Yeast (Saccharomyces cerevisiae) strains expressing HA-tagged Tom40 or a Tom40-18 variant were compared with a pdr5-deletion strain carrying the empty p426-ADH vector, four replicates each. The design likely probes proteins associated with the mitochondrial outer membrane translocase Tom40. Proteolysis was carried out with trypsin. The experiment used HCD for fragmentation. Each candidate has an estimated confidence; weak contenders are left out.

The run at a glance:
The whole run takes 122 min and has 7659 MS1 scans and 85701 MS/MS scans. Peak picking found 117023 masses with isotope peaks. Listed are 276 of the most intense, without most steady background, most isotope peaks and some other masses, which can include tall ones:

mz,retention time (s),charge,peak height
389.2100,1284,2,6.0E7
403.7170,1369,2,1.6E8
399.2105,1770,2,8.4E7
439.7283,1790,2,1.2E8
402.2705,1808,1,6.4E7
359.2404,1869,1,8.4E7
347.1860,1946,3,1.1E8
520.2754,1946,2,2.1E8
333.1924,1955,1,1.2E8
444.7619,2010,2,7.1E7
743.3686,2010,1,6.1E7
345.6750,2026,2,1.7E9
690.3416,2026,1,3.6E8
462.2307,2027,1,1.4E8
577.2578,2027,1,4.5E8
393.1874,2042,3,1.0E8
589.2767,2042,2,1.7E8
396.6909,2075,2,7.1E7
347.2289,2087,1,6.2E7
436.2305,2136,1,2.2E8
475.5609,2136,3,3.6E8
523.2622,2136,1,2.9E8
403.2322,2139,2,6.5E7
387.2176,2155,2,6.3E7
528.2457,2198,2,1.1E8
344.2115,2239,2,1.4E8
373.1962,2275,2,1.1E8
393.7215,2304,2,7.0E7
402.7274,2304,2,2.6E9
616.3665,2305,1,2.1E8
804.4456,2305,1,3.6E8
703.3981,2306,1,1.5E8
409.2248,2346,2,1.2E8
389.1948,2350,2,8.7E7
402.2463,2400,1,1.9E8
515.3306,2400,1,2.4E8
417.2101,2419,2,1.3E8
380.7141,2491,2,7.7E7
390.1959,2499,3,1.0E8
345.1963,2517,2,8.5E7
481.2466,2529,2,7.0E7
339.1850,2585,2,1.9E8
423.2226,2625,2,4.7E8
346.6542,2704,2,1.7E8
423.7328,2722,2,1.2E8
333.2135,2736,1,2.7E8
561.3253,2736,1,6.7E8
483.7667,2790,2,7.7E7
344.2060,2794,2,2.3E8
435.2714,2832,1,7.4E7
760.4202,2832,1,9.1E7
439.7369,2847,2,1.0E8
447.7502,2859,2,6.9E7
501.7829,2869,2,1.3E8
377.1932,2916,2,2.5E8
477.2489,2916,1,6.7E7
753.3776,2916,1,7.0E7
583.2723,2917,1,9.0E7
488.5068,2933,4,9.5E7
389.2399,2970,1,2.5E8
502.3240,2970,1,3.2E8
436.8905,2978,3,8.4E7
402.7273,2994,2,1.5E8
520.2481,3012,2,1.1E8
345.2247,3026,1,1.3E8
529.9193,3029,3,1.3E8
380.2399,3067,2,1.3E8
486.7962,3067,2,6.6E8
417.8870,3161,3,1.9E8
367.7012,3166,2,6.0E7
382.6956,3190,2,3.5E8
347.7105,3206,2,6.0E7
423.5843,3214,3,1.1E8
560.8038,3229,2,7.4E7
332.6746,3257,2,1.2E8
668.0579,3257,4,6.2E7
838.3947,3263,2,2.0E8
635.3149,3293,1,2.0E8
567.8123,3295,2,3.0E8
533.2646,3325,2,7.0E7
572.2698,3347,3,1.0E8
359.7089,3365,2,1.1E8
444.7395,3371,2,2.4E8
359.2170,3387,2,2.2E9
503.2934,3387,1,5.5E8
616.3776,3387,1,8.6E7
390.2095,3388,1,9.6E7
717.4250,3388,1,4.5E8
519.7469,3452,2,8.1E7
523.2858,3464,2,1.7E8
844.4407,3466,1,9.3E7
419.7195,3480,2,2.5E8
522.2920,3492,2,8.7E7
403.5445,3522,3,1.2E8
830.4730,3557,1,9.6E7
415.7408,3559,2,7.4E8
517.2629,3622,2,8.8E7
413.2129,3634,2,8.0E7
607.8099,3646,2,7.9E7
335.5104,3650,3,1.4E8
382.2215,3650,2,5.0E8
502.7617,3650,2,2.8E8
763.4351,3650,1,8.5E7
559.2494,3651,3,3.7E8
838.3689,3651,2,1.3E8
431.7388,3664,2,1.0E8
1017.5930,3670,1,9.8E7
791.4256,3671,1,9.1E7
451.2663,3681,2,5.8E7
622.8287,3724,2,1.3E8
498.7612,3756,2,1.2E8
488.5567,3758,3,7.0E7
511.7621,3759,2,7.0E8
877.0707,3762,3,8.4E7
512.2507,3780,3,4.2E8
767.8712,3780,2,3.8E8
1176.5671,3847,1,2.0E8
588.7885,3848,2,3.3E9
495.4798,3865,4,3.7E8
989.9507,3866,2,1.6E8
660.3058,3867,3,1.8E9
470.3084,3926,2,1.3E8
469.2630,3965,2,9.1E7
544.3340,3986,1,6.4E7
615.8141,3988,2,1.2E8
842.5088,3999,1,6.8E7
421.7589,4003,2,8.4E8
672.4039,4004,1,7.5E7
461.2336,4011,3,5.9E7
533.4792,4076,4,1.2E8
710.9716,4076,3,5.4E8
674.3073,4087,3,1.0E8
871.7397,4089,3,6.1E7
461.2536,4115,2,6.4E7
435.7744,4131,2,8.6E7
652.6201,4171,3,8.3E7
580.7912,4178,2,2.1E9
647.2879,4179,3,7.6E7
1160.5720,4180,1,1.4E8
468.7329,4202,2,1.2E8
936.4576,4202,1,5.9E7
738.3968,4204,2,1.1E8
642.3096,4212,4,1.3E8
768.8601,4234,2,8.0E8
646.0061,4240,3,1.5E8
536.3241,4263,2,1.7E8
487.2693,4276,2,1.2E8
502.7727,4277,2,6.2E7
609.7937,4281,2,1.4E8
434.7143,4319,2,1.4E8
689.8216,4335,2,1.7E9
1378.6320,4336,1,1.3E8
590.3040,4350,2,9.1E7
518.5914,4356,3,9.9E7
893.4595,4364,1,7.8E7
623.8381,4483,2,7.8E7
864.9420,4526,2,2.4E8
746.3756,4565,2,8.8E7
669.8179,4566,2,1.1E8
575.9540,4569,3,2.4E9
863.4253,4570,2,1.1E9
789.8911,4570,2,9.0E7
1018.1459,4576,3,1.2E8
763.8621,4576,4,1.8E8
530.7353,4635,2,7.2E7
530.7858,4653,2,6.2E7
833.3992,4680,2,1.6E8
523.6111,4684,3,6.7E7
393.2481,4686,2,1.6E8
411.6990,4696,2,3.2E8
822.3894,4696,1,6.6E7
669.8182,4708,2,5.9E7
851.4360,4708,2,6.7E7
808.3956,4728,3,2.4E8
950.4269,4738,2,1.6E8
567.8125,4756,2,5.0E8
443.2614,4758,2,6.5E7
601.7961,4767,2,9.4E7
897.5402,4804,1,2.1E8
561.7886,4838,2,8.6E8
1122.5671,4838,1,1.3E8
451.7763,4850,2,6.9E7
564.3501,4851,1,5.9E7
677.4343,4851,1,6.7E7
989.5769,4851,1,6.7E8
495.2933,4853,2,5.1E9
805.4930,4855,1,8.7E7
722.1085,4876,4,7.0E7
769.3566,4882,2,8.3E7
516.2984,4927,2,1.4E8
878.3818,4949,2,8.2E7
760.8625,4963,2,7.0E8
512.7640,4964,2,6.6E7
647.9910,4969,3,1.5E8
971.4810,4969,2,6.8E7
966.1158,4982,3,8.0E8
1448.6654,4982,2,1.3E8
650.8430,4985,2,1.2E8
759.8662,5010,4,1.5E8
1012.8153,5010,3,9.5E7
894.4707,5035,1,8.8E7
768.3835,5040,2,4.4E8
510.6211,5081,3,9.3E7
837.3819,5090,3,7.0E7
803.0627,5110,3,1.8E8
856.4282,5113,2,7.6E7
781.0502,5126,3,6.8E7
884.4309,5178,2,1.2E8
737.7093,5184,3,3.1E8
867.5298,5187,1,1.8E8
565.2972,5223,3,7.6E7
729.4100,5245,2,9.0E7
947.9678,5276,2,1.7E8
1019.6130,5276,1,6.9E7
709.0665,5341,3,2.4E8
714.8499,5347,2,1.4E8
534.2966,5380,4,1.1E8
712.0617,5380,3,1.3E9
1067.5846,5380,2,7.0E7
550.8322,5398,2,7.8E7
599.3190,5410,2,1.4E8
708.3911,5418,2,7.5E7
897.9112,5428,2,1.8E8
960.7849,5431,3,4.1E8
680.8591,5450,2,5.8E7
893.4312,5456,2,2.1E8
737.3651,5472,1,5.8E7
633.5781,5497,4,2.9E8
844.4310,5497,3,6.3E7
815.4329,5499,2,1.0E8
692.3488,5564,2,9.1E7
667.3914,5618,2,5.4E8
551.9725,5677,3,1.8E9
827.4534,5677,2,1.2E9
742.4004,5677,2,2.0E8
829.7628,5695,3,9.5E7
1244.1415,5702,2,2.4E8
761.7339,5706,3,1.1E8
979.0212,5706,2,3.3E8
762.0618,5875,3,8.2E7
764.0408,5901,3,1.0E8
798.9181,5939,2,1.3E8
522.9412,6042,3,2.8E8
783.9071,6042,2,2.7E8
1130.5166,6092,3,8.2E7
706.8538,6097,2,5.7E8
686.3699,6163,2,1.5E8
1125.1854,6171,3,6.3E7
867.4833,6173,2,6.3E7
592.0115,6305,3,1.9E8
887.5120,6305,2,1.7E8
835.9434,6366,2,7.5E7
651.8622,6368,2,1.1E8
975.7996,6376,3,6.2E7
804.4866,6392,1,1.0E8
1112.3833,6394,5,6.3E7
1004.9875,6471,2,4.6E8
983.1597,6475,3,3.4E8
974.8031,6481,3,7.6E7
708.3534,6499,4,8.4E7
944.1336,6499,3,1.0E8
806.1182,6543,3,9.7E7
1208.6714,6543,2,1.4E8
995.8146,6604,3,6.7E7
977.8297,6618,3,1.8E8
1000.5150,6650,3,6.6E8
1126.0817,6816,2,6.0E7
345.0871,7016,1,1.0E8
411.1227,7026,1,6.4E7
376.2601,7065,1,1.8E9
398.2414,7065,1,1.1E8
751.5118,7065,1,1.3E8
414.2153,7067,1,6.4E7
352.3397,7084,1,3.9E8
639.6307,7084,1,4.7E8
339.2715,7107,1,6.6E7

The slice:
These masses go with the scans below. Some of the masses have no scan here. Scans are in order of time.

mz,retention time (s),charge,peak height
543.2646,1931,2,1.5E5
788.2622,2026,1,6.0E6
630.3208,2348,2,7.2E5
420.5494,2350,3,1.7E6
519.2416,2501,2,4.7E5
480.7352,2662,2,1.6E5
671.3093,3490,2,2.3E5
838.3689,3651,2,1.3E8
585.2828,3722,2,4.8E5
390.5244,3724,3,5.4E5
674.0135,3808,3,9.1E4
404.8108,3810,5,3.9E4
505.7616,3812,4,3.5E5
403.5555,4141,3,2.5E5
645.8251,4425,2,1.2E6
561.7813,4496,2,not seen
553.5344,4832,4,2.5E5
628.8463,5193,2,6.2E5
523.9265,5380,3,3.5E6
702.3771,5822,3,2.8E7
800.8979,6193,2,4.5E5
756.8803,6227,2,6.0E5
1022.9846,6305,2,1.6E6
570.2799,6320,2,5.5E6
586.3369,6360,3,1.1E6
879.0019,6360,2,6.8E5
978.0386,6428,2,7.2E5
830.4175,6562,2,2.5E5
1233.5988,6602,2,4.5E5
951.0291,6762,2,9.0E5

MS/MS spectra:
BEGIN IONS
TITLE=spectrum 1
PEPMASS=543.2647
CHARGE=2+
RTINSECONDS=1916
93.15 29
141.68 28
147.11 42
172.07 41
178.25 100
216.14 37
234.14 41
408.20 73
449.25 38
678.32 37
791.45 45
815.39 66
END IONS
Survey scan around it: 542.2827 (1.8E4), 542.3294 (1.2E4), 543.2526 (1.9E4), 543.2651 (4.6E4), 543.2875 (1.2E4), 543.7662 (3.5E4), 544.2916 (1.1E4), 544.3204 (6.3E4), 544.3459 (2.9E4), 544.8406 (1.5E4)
Assignment: GNVHEDTVSK
Confidence in the match: 0.99
Matched peaks: 408.20 = b4+ | 815.39 = y7+ | 147.11 = y1+ | 234.14 = y2+ | 172.07 = b2+ | 216.14 = y2-H2O+ | 678.32 = y6+

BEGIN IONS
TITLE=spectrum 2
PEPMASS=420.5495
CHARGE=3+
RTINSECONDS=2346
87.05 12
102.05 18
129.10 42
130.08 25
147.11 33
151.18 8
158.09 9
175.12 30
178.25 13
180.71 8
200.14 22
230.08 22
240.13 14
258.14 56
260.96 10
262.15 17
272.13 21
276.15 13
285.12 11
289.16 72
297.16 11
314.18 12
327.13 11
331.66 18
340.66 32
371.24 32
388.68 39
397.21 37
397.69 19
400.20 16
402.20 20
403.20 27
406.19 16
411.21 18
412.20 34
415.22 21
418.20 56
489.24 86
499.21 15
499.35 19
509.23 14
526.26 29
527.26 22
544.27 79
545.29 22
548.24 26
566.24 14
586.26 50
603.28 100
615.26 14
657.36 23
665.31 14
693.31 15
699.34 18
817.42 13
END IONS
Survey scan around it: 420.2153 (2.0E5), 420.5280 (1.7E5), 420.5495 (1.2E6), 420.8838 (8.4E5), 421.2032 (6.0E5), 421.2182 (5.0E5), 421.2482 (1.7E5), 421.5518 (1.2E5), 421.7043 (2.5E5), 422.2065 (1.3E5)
Assignment: KANTEINAENR
Confidence in the match: 0.99
Matched peaks: 603.28 = y5+ | 489.24 = y4+ | 544.27 = b5+ | 289.16 = y2+ | 418.20 = y3+ | 586.26 = y5-NH3+ | 175.12 = y1+ | 526.26 = b5-H2O+ | 657.36 = b6+ | 200.14 = b2+ | 272.13 = y2-NH3+ | 699.34 = y6-NH3+ | 102.05 = Imm-E | 400.20 = y3-H2O+ | 314.18 = b3+ | 87.05 = Imm-N | 297.16 = b3-NH3+ | 158.09 = y1-NH3+

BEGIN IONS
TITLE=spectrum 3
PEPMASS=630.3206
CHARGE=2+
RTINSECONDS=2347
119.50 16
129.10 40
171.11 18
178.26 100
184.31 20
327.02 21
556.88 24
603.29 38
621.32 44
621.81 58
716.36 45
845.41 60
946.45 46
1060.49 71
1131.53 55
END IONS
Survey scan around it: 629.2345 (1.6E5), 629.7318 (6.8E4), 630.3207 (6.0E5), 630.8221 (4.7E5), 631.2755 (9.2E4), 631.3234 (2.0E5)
Assignment: KANTEINAENR
Confidence in the match: 0.99
Matched peaks: 1060.49 = y9+ | 845.41 = y7+ | 621.81 = prec-NH3++ | 1131.53 = y10+ | 946.45 = y8+ | 716.36 = y6+ | 621.32 = prec-H2O++ | 603.29 = y5+

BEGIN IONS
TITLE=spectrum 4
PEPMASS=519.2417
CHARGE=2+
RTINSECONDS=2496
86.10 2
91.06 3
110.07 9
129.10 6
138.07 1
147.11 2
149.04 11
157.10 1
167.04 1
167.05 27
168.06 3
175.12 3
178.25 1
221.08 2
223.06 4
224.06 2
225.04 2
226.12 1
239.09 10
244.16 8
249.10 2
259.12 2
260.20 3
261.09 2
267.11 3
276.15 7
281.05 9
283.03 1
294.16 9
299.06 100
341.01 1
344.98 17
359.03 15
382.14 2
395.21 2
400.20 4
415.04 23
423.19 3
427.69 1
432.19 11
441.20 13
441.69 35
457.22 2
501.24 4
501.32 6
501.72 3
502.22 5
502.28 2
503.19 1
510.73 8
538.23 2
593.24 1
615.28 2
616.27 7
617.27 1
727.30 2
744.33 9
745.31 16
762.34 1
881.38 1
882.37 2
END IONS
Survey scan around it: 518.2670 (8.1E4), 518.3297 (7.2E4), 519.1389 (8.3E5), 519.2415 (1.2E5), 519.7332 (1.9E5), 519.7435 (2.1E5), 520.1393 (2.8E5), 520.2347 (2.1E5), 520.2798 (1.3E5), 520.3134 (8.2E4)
Assignment: GVHQDPNDR
Confidence in the match: 0.70
Matched peaks: 441.20 = y7++ | 110.07 = Imm-H | 294.16 = b3+ | 744.33 = y6+ | 510.73 = prec-NH3++ | 276.15 = b3-H2O+ | 616.27 = y5+ | 129.10 = a2+ | 501.24 = y4+ | 175.12 = y1+ | 727.30 = y6-NH3+ | 157.10 = b2+ | 881.38 = y7+ | 617.27 = b6-NH3+

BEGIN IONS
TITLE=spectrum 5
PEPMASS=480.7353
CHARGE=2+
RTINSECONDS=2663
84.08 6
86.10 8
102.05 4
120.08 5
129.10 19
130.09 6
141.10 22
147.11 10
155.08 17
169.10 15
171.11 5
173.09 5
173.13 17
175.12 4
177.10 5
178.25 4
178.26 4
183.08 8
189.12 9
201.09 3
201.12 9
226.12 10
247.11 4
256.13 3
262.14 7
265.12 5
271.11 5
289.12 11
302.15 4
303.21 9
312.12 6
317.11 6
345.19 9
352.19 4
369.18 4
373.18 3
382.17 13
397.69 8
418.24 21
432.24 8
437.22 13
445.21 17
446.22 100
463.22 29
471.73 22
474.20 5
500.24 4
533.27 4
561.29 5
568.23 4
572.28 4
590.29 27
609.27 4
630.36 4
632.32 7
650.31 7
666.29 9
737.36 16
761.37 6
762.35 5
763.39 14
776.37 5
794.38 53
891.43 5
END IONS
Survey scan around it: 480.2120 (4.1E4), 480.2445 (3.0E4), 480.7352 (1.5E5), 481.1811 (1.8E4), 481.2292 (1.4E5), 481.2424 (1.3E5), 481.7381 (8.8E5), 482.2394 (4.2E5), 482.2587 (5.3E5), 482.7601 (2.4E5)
Assignment: QAEAEGLDK
Confidence in the match: 0.99
Matched peaks: 471.73 = prec-H2O++ | 129.10 = y1-H2O+ | 382.17 = b4-H2O+ | 147.11 = y1+ | 183.08 = b2-NH3+ | 432.24 = y4+ | 86.10 = Imm-L/I | 632.32 = y6+ | 262.14 = y2+ | 761.37 = y7+ | 312.12 = b3-NH3+ | 84.08 = Imm-K-NH3 | 130.09 = y1-NH3+ | 561.29 = y5+ | 102.05 = Imm-E | 568.23 = b6-H2O+

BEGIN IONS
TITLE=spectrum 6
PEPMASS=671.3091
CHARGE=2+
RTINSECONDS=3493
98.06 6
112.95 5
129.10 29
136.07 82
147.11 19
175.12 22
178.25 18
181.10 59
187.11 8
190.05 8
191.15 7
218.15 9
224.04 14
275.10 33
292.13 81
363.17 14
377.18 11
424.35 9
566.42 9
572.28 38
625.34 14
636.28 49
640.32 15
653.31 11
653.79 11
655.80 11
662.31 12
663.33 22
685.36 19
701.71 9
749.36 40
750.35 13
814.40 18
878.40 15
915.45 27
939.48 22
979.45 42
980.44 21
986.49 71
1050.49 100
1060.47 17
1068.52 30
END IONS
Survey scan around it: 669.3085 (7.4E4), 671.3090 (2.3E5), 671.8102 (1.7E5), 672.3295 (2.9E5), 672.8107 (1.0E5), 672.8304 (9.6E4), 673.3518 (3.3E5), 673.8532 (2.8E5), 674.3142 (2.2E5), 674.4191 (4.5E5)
Assignment: YQATELGEQM[Oxidation]R
Confidence in the match: 0.99
Matched peaks: 1050.49 = y9+ | 136.07 = Imm-Y | 292.13 = b2+ | 986.49 = y9-CH4SO+ | 636.28 = y5+ | 979.45 = y8+ | 749.36 = y6+ | 572.28 = y5-CH4SO+ | 275.10 = b2-NH3+ | 915.45 = y8-CH4SO+ | 175.12 = y1+ | 685.36 = y6-CH4SO+ | 814.40 = y7-CH4SO+ | 878.40 = y7+ | 363.17 = b3+

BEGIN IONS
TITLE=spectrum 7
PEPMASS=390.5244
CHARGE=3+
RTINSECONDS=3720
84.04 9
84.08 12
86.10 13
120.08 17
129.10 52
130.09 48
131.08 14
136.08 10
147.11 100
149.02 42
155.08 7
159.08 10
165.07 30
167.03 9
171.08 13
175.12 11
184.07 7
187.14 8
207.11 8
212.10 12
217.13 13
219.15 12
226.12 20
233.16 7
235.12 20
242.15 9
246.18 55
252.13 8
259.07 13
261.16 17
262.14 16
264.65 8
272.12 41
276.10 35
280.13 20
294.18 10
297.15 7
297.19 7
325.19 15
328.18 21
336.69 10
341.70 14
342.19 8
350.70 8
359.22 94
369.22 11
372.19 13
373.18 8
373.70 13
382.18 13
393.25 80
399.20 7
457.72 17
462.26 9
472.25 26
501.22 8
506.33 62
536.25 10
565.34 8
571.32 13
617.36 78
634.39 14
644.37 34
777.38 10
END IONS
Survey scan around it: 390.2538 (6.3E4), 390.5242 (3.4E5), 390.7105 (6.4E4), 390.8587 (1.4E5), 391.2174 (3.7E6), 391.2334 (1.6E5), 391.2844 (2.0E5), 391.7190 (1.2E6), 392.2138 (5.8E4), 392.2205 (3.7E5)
Assignment: GTPHEWSIDK
Confidence in the match: 0.99
Matched peaks: 147.11 = y1+ | 129.10 = y1-H2O+ | 130.09 = y1-NH3+ | 457.72 = y7++ | 262.14 = y2+ | 131.08 = a2+ | 86.10 = Imm-L/I | 84.08 = Imm-K-NH3 | 159.08 = b2+ | 777.38 = y6+ | 84.04 = Imm-E-H2O | 462.26 = y4+

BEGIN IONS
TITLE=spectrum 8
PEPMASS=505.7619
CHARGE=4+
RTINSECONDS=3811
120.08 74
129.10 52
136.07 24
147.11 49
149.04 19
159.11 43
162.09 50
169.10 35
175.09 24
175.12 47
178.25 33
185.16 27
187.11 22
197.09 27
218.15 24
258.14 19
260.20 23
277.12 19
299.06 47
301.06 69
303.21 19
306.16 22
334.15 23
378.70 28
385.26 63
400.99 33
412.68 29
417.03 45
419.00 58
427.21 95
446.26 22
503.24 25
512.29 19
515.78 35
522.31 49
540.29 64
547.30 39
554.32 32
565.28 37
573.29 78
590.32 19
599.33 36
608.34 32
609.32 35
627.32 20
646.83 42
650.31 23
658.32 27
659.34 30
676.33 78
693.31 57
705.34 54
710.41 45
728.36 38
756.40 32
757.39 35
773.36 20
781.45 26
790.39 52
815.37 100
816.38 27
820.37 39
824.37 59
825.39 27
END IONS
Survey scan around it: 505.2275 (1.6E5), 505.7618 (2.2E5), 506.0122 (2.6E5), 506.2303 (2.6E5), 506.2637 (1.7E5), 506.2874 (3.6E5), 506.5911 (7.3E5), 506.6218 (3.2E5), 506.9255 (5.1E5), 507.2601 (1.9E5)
Assignment: KEILDEFDENHKHPIR
Confidence in the match: 0.99
Matched peaks: 573.29 = y9++ | 120.08 = Imm-F | 385.26 = y3+ | 522.31 = y4+ | 175.12 = y1+ | 646.83 = y10++ | 515.78 = y8++ | 258.14 = b2+

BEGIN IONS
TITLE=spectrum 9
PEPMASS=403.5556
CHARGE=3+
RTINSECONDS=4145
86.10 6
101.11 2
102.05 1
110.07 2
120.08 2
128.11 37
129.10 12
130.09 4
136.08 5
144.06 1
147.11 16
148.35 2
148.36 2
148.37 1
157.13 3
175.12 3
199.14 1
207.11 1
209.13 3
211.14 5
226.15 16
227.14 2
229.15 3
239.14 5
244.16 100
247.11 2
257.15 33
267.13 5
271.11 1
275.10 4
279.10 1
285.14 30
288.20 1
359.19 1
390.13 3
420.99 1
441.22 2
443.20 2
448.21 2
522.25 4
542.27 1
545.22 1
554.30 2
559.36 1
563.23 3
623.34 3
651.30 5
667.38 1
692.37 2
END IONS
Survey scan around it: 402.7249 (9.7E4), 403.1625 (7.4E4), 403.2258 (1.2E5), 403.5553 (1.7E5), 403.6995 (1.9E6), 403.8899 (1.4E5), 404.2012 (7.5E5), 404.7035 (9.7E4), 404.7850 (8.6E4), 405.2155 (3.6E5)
Assignment: HSFAVLLHER
Confidence in the match: 0.90
Matched peaks: 86.10 = Imm-L/I | 175.12 = y1+ | 441.22 = y3+ | 554.30 = y4+ | 110.07 = Imm-H | 120.08 = Imm-F | 443.20 = b4+ | 667.38 = y5+ | 102.05 = Imm-E | 542.27 = b5+

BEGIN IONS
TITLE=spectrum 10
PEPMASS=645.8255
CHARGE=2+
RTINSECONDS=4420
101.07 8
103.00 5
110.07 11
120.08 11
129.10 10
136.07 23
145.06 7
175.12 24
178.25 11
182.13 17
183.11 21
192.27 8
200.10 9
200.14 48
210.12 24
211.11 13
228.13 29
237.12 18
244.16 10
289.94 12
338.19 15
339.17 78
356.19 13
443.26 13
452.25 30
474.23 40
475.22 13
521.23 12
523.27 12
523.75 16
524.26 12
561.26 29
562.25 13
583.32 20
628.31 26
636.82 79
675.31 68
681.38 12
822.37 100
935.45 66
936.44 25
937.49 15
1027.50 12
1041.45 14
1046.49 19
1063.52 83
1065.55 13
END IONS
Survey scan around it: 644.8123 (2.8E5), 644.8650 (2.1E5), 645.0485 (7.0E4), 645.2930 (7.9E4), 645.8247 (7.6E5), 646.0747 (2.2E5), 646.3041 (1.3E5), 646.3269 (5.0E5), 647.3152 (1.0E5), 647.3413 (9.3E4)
Assignment: QVQLFNSPSDR
Confidence in the match: 0.99
Matched peaks: 822.37 = y7+ | 1063.52 = y9+ | 636.82 = prec-H2O++ | 339.17 = b3-NH3+ | 675.31 = y6+ | 935.45 = y8+ | 200.14 = a2+ | 474.23 = y4+ | 452.25 = b4-NH3+ | 228.13 = b2+ | 561.26 = y5+ | 175.12 = y1+ | 210.12 = b2-H2O+ | 1046.49 = y9-NH3+ | 523.75 = y9-NH3++ | 338.19 = b3-H2O+ | 211.11 = b2-NH3+ | 356.19 = b3+ | 120.08 = Imm-F | 101.07 = a1+

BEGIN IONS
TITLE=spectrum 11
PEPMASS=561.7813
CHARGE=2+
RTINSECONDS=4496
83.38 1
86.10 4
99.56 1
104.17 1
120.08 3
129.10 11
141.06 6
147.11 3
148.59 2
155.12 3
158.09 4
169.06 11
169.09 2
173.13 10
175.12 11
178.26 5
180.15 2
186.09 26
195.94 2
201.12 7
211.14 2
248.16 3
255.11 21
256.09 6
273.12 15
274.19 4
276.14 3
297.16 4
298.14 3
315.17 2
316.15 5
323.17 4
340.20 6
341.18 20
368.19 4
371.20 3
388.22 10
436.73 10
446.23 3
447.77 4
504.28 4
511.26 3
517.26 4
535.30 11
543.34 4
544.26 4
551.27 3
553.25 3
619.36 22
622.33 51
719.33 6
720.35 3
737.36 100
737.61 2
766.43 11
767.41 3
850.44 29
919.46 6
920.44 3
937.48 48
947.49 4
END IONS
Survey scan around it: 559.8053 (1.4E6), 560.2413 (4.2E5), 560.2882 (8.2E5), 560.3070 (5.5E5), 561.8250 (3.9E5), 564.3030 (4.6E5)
Assignment: ANSLDSFNVR
Confidence in the match: 0.99
Matched peaks: 737.36 = y6+ | 622.33 = y5+ | 937.48 = y8+ | 850.44 = y7+ | 186.09 = b2+ | 255.11 = b3-H2O+ | 273.12 = b3+ | 175.12 = y1+ | 535.30 = y4+ | 169.06 = b2-NH3+ | 173.13 = int(SL-CO) | 388.22 = y3+ | 201.12 = int(SL) | 256.09 = b3-NH3+ | 919.46 = y8-H2O+ | 316.15 = int(SLD) | 274.19 = y2+ | 517.26 = y9-H2O++ | 158.09 = a2+ | 86.10 = Imm-L/I | 368.19 = b4-H2O+ | 298.14 = int(SLD-H2O) | 920.44 = y8-NH3+ | 371.20 = y3-NH3+ | 120.08 = Imm-F | 315.17 = int(NSL)

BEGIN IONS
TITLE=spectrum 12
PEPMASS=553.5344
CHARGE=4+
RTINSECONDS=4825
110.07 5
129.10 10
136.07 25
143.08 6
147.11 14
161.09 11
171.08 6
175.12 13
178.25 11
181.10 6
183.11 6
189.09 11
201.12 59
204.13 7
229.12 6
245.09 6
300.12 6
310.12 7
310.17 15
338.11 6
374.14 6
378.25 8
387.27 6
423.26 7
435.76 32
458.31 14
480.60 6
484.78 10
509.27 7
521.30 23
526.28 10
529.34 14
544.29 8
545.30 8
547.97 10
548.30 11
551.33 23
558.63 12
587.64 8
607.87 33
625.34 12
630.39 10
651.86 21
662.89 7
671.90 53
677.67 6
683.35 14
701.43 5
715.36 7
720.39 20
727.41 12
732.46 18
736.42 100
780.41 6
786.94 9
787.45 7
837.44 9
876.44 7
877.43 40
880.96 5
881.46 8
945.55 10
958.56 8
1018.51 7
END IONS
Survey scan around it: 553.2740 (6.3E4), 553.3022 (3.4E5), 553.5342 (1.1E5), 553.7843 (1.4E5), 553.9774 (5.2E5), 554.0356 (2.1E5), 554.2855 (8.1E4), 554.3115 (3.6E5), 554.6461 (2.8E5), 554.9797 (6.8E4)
Assignment: YC[+71.0371]ISPHHGFLDDRLPLTR
Confidence in the match: 0.90
Matched peaks: 435.76 = y7++ | 136.07 = Imm-Y | 651.86 = y11++ | 720.39 = y12++ | 683.35 = y17+++ | 175.12 = y1+ | 625.34 = y16+++ | 558.63 = y14+++ | 526.28 = y13+++ | 837.44 = y14++ | 587.64 = y15+++ | 378.25 = y6++ | 881.46 = y15++ iso1 | 310.12 = a2+ | 338.11 = b2+ | 780.41 = y13-NH3++ | 480.60 = y12+++ | 880.96 = y15++ | 110.07 = Imm-H

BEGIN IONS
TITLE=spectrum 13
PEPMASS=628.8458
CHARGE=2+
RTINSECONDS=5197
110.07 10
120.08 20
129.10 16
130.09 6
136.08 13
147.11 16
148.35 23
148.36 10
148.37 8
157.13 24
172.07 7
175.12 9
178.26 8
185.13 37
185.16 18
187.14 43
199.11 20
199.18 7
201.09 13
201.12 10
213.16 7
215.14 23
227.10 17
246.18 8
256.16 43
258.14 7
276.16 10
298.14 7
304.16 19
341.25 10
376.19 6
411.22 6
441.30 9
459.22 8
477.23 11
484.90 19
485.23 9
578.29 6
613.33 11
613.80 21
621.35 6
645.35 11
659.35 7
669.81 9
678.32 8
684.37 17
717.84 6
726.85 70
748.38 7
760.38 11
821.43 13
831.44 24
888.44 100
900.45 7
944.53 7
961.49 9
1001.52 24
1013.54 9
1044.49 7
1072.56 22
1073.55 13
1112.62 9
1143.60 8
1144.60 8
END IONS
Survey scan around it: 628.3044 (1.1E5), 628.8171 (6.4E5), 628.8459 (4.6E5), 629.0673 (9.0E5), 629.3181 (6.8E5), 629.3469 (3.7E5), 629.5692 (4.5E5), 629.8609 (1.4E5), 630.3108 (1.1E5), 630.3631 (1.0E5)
Assignment: IAAIGADLIDER
Confidence in the match: 0.99
Matched peaks: 888.44 = y8+ | 256.16 = b3+ | 185.13 = b2+ | 1001.52 = y9+ | 157.13 = a2+ | 1072.56 = y10+ | 304.16 = y2+ | 645.35 = y5+ | 760.38 = y6+ | 175.12 = y1+ | 1144.60 = y11+ iso1 | 1143.60 = y11+

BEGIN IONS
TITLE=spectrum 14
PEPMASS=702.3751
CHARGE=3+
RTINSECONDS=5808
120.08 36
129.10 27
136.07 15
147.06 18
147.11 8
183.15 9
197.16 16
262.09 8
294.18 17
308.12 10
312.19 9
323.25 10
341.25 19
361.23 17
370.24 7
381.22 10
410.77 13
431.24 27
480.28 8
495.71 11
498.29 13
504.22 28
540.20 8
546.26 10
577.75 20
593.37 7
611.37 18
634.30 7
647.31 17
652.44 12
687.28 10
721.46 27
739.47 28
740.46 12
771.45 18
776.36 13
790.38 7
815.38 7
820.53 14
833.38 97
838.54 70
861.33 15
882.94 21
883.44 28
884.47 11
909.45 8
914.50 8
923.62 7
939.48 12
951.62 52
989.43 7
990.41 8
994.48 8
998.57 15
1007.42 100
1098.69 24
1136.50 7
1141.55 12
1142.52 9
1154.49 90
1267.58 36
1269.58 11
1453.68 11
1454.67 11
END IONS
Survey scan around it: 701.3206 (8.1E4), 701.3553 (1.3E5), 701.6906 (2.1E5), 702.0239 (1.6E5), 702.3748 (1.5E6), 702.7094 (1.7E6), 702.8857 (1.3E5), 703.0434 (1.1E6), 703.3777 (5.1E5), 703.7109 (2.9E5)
Assignment: KVLPTLSVLFC[+71.0371]GETDHFK
Confidence in the match: 0.40
Matched peaks: 1007.42 = y8+ | 833.38 = y7+ | 1154.49 = y9+ | 838.54 = b8+ | 951.62 = b9+ | 120.08 = Imm-F | 1267.58 = y10+ | 504.22 = y8++ | 739.47 = b7+ | 883.44 = y15++ iso1 | 721.46 = b7-H2O+ | 431.24 = y3+ | 129.10 = y1-H2O+ | 1098.69 = b10+ | 882.94 = y15++ | 577.75 = y9++ | 341.25 = b3+ | 611.37 = int(PTLSVL) | 294.18 = y2+ | 361.23 = b7-H2O++ | 647.31 = y5+ | 820.53 = b8-H2O+ | 776.36 = y6+ | 410.77 = b8-H2O++ | 498.29 = int(PTLSV) | 939.48 = y16++ | 652.44 = b6+ | 1454.67 = y12+ iso1 | 1453.68 = y12+ | 323.25 = b3-H2O+ | 546.26 = y4+ | 312.19 = int(LPT) | 147.11 = y1+ | 370.24 = b7++

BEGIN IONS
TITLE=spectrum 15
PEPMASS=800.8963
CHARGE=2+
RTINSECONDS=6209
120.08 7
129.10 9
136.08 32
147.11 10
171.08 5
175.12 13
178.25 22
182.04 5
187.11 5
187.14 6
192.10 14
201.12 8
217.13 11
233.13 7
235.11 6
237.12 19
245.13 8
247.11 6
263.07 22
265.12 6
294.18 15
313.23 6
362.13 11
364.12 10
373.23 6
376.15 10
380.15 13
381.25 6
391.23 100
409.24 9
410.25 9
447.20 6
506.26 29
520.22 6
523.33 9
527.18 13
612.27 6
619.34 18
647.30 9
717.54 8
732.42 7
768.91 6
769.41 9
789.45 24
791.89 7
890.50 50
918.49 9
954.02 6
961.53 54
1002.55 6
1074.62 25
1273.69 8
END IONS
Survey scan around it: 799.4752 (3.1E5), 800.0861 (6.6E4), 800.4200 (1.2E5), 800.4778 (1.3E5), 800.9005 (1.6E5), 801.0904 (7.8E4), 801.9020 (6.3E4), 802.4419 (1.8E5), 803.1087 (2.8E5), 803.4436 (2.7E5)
Assignment: YTDM[Oxidation]LATGIIDPFK
Confidence in the match: 0.99
Matched peaks: 391.23 = y3+ | 961.53 = y9+ | 890.50 = y8+ | 136.08 = Imm-Y | 506.26 = y4+ | 1074.62 = y10+ | 789.45 = y7+ | 263.07 = int(DM[Oxidation]) | 237.12 = a2+ | 619.34 = y5+ | 294.18 = y2+ | 380.15 = b3+ | 527.18 = b4+ | 217.13 = int(PF-CO) | 362.13 = b3-H2O+ | 364.12 = int(TDM[Oxidation]) | 376.15 = int(DM[Oxidation]L) | 147.11 = y1+ | 647.30 = b6-CH4SO+ | 129.10 = y1-H2O+ | 245.13 = int(PF) | 791.89 = prec-H2O++ | 732.42 = y6+ | 120.08 = Imm-F | 247.11 = b2-H2O+ | 265.12 = b2+

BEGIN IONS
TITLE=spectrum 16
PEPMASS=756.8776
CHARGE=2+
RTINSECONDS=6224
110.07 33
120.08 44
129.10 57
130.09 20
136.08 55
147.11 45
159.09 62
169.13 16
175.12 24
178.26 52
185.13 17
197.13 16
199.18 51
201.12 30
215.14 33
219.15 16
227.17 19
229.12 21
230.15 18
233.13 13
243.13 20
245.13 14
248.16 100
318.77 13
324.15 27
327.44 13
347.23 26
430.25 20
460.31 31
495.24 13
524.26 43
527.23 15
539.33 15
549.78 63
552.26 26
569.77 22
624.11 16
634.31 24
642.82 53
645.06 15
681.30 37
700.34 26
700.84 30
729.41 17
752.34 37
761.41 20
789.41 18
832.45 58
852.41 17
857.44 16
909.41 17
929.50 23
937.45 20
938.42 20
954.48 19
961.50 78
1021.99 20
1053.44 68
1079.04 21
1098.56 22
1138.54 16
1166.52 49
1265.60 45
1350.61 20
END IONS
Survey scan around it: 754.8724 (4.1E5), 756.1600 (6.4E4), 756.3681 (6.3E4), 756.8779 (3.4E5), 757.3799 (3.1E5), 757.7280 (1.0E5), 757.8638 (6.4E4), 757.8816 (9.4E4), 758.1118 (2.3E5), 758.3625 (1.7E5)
Assignment: LDWHEAWDIVTK
Confidence in the match: 0.99
Matched peaks: 248.16 = y2+ | 961.50 = y8+ | 1053.44 = b8+ | 549.78 = y9++ | 159.09 = Imm-W | 832.45 = y7+ | 129.10 = y1-H2O+ | 642.82 = y10++ | 1166.52 = b9+ | 1265.60 = b10+ | 147.11 = y1+ | 524.26 = a4+ | 681.30 = b5+ | 752.34 = b6+ | 110.07 = Imm-H | 460.31 = y4+ | 201.12 = a2+ | 700.84 = y11++ iso1 | 324.15 = int(WH) | 552.26 = b4+ | 347.23 = y3+ | 700.34 = y11++ | 634.31 = y10-NH3++ | 1098.56 = y9+ | 229.12 = b2+ | 938.42 = b7+ | 130.09 = y1-NH3+ | 761.41 = y6+ | 230.15 = y2-H2O+ | 527.23 = b8++

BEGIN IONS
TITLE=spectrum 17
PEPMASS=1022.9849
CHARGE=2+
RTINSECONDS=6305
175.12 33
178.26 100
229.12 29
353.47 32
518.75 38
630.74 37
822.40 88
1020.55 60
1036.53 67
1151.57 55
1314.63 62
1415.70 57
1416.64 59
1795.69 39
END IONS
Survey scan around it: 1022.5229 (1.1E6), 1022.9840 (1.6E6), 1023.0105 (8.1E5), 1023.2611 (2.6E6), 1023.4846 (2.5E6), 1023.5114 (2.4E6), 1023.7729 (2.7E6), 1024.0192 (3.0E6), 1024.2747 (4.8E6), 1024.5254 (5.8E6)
Assignment: VESWQTYDTISQDFLGR
Confidence in the match: 0.90
Matched peaks: 822.40 = y7+ | 1036.53 = y9+ | 1314.63 = y11+ | 1415.70 = y12+ | 1151.57 = y10+ | 175.12 = y1+ | 229.12 = b2+

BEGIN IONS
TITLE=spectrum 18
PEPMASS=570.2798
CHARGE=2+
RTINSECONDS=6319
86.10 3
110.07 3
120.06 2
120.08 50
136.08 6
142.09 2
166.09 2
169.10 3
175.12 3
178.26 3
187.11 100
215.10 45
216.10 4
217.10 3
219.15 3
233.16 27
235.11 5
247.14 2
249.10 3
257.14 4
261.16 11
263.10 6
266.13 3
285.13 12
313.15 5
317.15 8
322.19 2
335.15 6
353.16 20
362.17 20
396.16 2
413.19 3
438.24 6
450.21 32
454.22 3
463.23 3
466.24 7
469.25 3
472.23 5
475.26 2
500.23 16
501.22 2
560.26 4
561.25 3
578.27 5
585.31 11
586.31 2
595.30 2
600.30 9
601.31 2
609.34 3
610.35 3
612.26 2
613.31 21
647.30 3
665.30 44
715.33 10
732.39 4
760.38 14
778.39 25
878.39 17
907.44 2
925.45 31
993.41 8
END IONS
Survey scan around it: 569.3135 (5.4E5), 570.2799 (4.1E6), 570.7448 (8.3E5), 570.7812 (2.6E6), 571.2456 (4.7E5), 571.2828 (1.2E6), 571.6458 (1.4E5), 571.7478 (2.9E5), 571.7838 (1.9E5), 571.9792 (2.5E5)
Assignment: VDFIGKDSCR
Confidence in the match: 0.45
Matched peaks: 187.11 = a2+ | 120.08 = Imm-F | 215.10 = b2+ | 665.30 = y6+ | 925.45 = y8+ | 233.16 = int(FI-CO) | 778.39 = y7+ | 362.17 = b3+ | 760.38 = y7-H2O+ | 261.16 = int(FI) | 263.10 = int(DF) | 235.11 = int(DF-CO) | 86.10 = Imm-L/I | 175.12 = y1+ | 454.22 = y8-H2O++ | 647.30 = y6-H2O+ | 463.23 = y8++ | 907.44 = y8-H2O+ | 475.26 = b4+

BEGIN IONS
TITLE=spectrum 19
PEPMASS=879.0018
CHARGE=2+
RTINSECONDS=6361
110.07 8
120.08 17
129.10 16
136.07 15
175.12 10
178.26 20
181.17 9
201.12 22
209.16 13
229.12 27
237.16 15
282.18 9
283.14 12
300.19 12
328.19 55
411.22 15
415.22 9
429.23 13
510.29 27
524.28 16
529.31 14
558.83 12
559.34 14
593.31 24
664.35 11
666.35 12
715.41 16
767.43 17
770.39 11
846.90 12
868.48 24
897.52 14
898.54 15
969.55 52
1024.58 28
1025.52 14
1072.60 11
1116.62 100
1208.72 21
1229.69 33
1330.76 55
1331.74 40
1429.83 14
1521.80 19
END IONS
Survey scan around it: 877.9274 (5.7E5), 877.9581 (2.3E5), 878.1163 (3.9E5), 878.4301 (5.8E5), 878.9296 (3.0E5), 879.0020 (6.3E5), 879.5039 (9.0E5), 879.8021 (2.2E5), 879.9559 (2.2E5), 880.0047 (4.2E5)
Assignment: IDVVTIFTTHATLLGR
Confidence in the match: 0.99
Matched peaks: 1116.62 = y10+ | 1330.76 = y12+ | 328.19 = b3+ | 969.55 = y9+ | 1229.69 = y11+ | 510.29 = b5-H2O+ | 229.12 = b2+ | 868.48 = y8+ | 201.12 = a2+ | 120.08 = Imm-F | 715.41 = y13++ | 1429.83 = y13+ | 300.19 = a3+ | 175.12 = y1+ | 415.22 = int(DVVT) | 110.07 = Imm-H

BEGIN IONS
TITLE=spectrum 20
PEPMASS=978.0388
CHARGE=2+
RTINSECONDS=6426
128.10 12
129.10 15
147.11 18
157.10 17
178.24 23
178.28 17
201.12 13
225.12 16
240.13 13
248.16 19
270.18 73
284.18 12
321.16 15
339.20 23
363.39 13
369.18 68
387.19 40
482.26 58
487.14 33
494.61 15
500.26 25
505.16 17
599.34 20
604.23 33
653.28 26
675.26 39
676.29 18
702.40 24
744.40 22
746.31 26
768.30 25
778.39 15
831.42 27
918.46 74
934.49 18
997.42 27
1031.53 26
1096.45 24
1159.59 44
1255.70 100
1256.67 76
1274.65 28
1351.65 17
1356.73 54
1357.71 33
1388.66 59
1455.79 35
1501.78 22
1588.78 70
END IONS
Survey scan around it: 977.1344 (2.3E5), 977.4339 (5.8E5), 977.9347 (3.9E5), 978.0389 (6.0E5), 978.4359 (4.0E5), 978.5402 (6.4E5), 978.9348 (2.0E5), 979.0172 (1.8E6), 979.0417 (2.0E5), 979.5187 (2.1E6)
Assignment: unidentified

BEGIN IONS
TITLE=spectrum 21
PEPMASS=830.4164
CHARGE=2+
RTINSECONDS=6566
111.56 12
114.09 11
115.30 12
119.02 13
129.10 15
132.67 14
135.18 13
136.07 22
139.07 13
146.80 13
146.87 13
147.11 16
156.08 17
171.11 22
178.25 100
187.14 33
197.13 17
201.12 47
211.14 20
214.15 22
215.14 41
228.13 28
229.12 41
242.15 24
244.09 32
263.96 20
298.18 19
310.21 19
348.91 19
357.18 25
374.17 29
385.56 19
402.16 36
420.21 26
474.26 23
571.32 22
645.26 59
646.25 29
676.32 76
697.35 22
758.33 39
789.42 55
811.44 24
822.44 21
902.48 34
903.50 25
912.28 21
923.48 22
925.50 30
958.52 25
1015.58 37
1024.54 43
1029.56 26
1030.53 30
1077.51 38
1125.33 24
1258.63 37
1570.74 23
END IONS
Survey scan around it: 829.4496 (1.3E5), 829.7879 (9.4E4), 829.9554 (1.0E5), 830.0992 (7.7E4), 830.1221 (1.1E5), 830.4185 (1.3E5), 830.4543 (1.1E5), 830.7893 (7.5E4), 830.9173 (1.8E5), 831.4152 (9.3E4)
Assignment: [Acetyl]-MDINELIIGAQSADK
Confidence in the match: 0.99
Matched peaks: 676.32 = y7+ | 645.26 = b5+ | 789.42 = y8+ | 758.33 = b6+ | 1015.58 = y10+ | 402.16 = b3+ | 902.48 = y9+ | 374.17 = a3+ | 420.21 = y4+ | 357.18 = int(INE) | 242.15 = int(IGA) | 147.11 = y1+ | 129.10 = y1-H2O+

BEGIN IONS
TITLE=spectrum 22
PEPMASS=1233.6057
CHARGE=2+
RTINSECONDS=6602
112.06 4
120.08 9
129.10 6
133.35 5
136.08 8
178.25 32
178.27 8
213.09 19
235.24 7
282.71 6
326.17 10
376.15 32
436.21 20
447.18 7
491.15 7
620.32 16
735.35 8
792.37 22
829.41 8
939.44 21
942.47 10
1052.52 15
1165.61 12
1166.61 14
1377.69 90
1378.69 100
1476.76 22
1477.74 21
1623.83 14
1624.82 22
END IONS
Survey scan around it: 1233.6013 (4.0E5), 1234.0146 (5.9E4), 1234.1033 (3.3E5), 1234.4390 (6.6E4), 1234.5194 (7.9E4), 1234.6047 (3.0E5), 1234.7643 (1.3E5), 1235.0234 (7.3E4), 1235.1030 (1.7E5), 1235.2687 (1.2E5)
Assignment: FASAGYM[Oxidation]VFVPDILFGDAISSDK
Confidence in the match: 0.90
Matched peaks: 1378.69 = y13+ iso1 | 1377.69 = y13+ | 1624.82 = y15+ iso1 | 1476.76 = y14+ | 792.37 = y8+ | 939.44 = y9+ | 436.21 = y4+ | 213.09 = int(PD) | 620.32 = y6+ | 1052.52 = y10+ | 1623.83 = y15+ | 1166.61 = y11+ iso1 | 1165.61 = y11+ | 326.17 = int(PDI) | 120.08 = Imm-F | 735.35 = y7+ | 136.08 = Imm-Y | 129.10 = y1-H2O+

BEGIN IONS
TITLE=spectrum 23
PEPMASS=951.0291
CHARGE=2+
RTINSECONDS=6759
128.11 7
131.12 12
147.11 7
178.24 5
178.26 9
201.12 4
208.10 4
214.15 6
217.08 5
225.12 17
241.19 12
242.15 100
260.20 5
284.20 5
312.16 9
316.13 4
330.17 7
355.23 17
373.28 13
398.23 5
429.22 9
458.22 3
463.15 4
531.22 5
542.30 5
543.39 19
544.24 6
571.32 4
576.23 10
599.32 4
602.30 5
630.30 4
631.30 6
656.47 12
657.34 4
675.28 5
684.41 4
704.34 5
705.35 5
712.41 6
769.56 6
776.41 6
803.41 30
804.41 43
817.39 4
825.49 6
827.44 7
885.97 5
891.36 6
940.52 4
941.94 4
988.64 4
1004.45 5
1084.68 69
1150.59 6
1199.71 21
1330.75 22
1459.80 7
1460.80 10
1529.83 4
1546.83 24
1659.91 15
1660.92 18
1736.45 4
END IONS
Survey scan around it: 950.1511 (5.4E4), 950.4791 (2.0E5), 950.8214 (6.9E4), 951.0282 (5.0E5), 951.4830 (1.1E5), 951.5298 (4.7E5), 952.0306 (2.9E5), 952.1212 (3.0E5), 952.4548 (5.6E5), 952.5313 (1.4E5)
Assignment: LQLSEMDPSMLIGILIK
Confidence in the match: 0.99
Matched peaks: 242.15 = b2+ | 1084.68 = y10+ | 1546.83 = y14+ | 1330.75 = y12+ | 1199.71 = y11+ | 543.39 = y5+ | 1660.92 = y15+ iso1 | 225.12 = b2-NH3+ | 355.23 = b3+ | 1659.91 = y15+ | 373.28 = y3+ | 656.47 = y6+ | 1460.80 = y13+ iso1 | 312.16 = int(LSE-H2O) | 429.22 = int(PSML) | 1459.80 = y13+ | 147.11 = y1+ | 330.17 = int(LSE) | 769.56 = y7+ | 214.15 = a2+ | 217.08 = int(SE) | 542.30 = int(PSMLI) | 260.20 = y2+ | 284.20 = int(LIG) | 885.97 = y16-NH3++ | 817.39 = b7+ | 599.32 = int(PSMLIG) | 316.13 = int(PSM) | 201.12 = int(LS) | 571.32 = b5+ | 463.15 = int(SEMD) | 458.22 = int(QLSE)

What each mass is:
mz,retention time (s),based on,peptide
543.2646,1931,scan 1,GNVHEDTVSK
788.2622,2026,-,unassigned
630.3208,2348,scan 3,KANTEINAENR
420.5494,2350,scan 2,KANTEINAENR
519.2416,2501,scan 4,GVHQDPNDR (uncertain)
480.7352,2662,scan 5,QAEAEGLDK
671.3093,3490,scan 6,YQATELGEQM[Oxidation]R
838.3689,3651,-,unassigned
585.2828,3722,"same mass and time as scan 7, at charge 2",GTPHEWSIDK
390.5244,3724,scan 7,GTPHEWSIDK
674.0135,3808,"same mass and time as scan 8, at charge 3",KEILDEFDENHKHPIR
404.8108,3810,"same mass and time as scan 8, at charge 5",KEILDEFDENHKHPIR
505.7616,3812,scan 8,KEILDEFDENHKHPIR
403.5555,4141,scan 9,HSFAVLLHER
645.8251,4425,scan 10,QVQLFNSPSDR
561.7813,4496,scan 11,ANSLDSFNVR
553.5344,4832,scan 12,YC[+71.0371]ISPHHGFLDDRLPLTR
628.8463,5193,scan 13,IAAIGADLIDER
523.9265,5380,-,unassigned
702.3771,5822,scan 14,KVLPTLSVLFC[+71.0371]GETDHFK (only a guess)
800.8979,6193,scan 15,YTDM[Oxidation]LATGIIDPFK
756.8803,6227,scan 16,LDWHEAWDIVTK
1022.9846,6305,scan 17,VESWQTYDTISQDFLGR
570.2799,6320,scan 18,VDFIGKDSCR (only a guess)
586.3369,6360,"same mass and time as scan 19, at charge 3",IDVVTIFTTHATLLGR
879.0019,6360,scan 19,IDVVTIFTTHATLLGR
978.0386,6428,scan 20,unassigned
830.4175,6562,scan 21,[Acetyl]-MDINELIIGAQSADK
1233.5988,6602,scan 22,FASAGYM[Oxidation]VFVPDILFGDAISSDK
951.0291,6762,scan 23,LQLSEMDPSMLIGILIK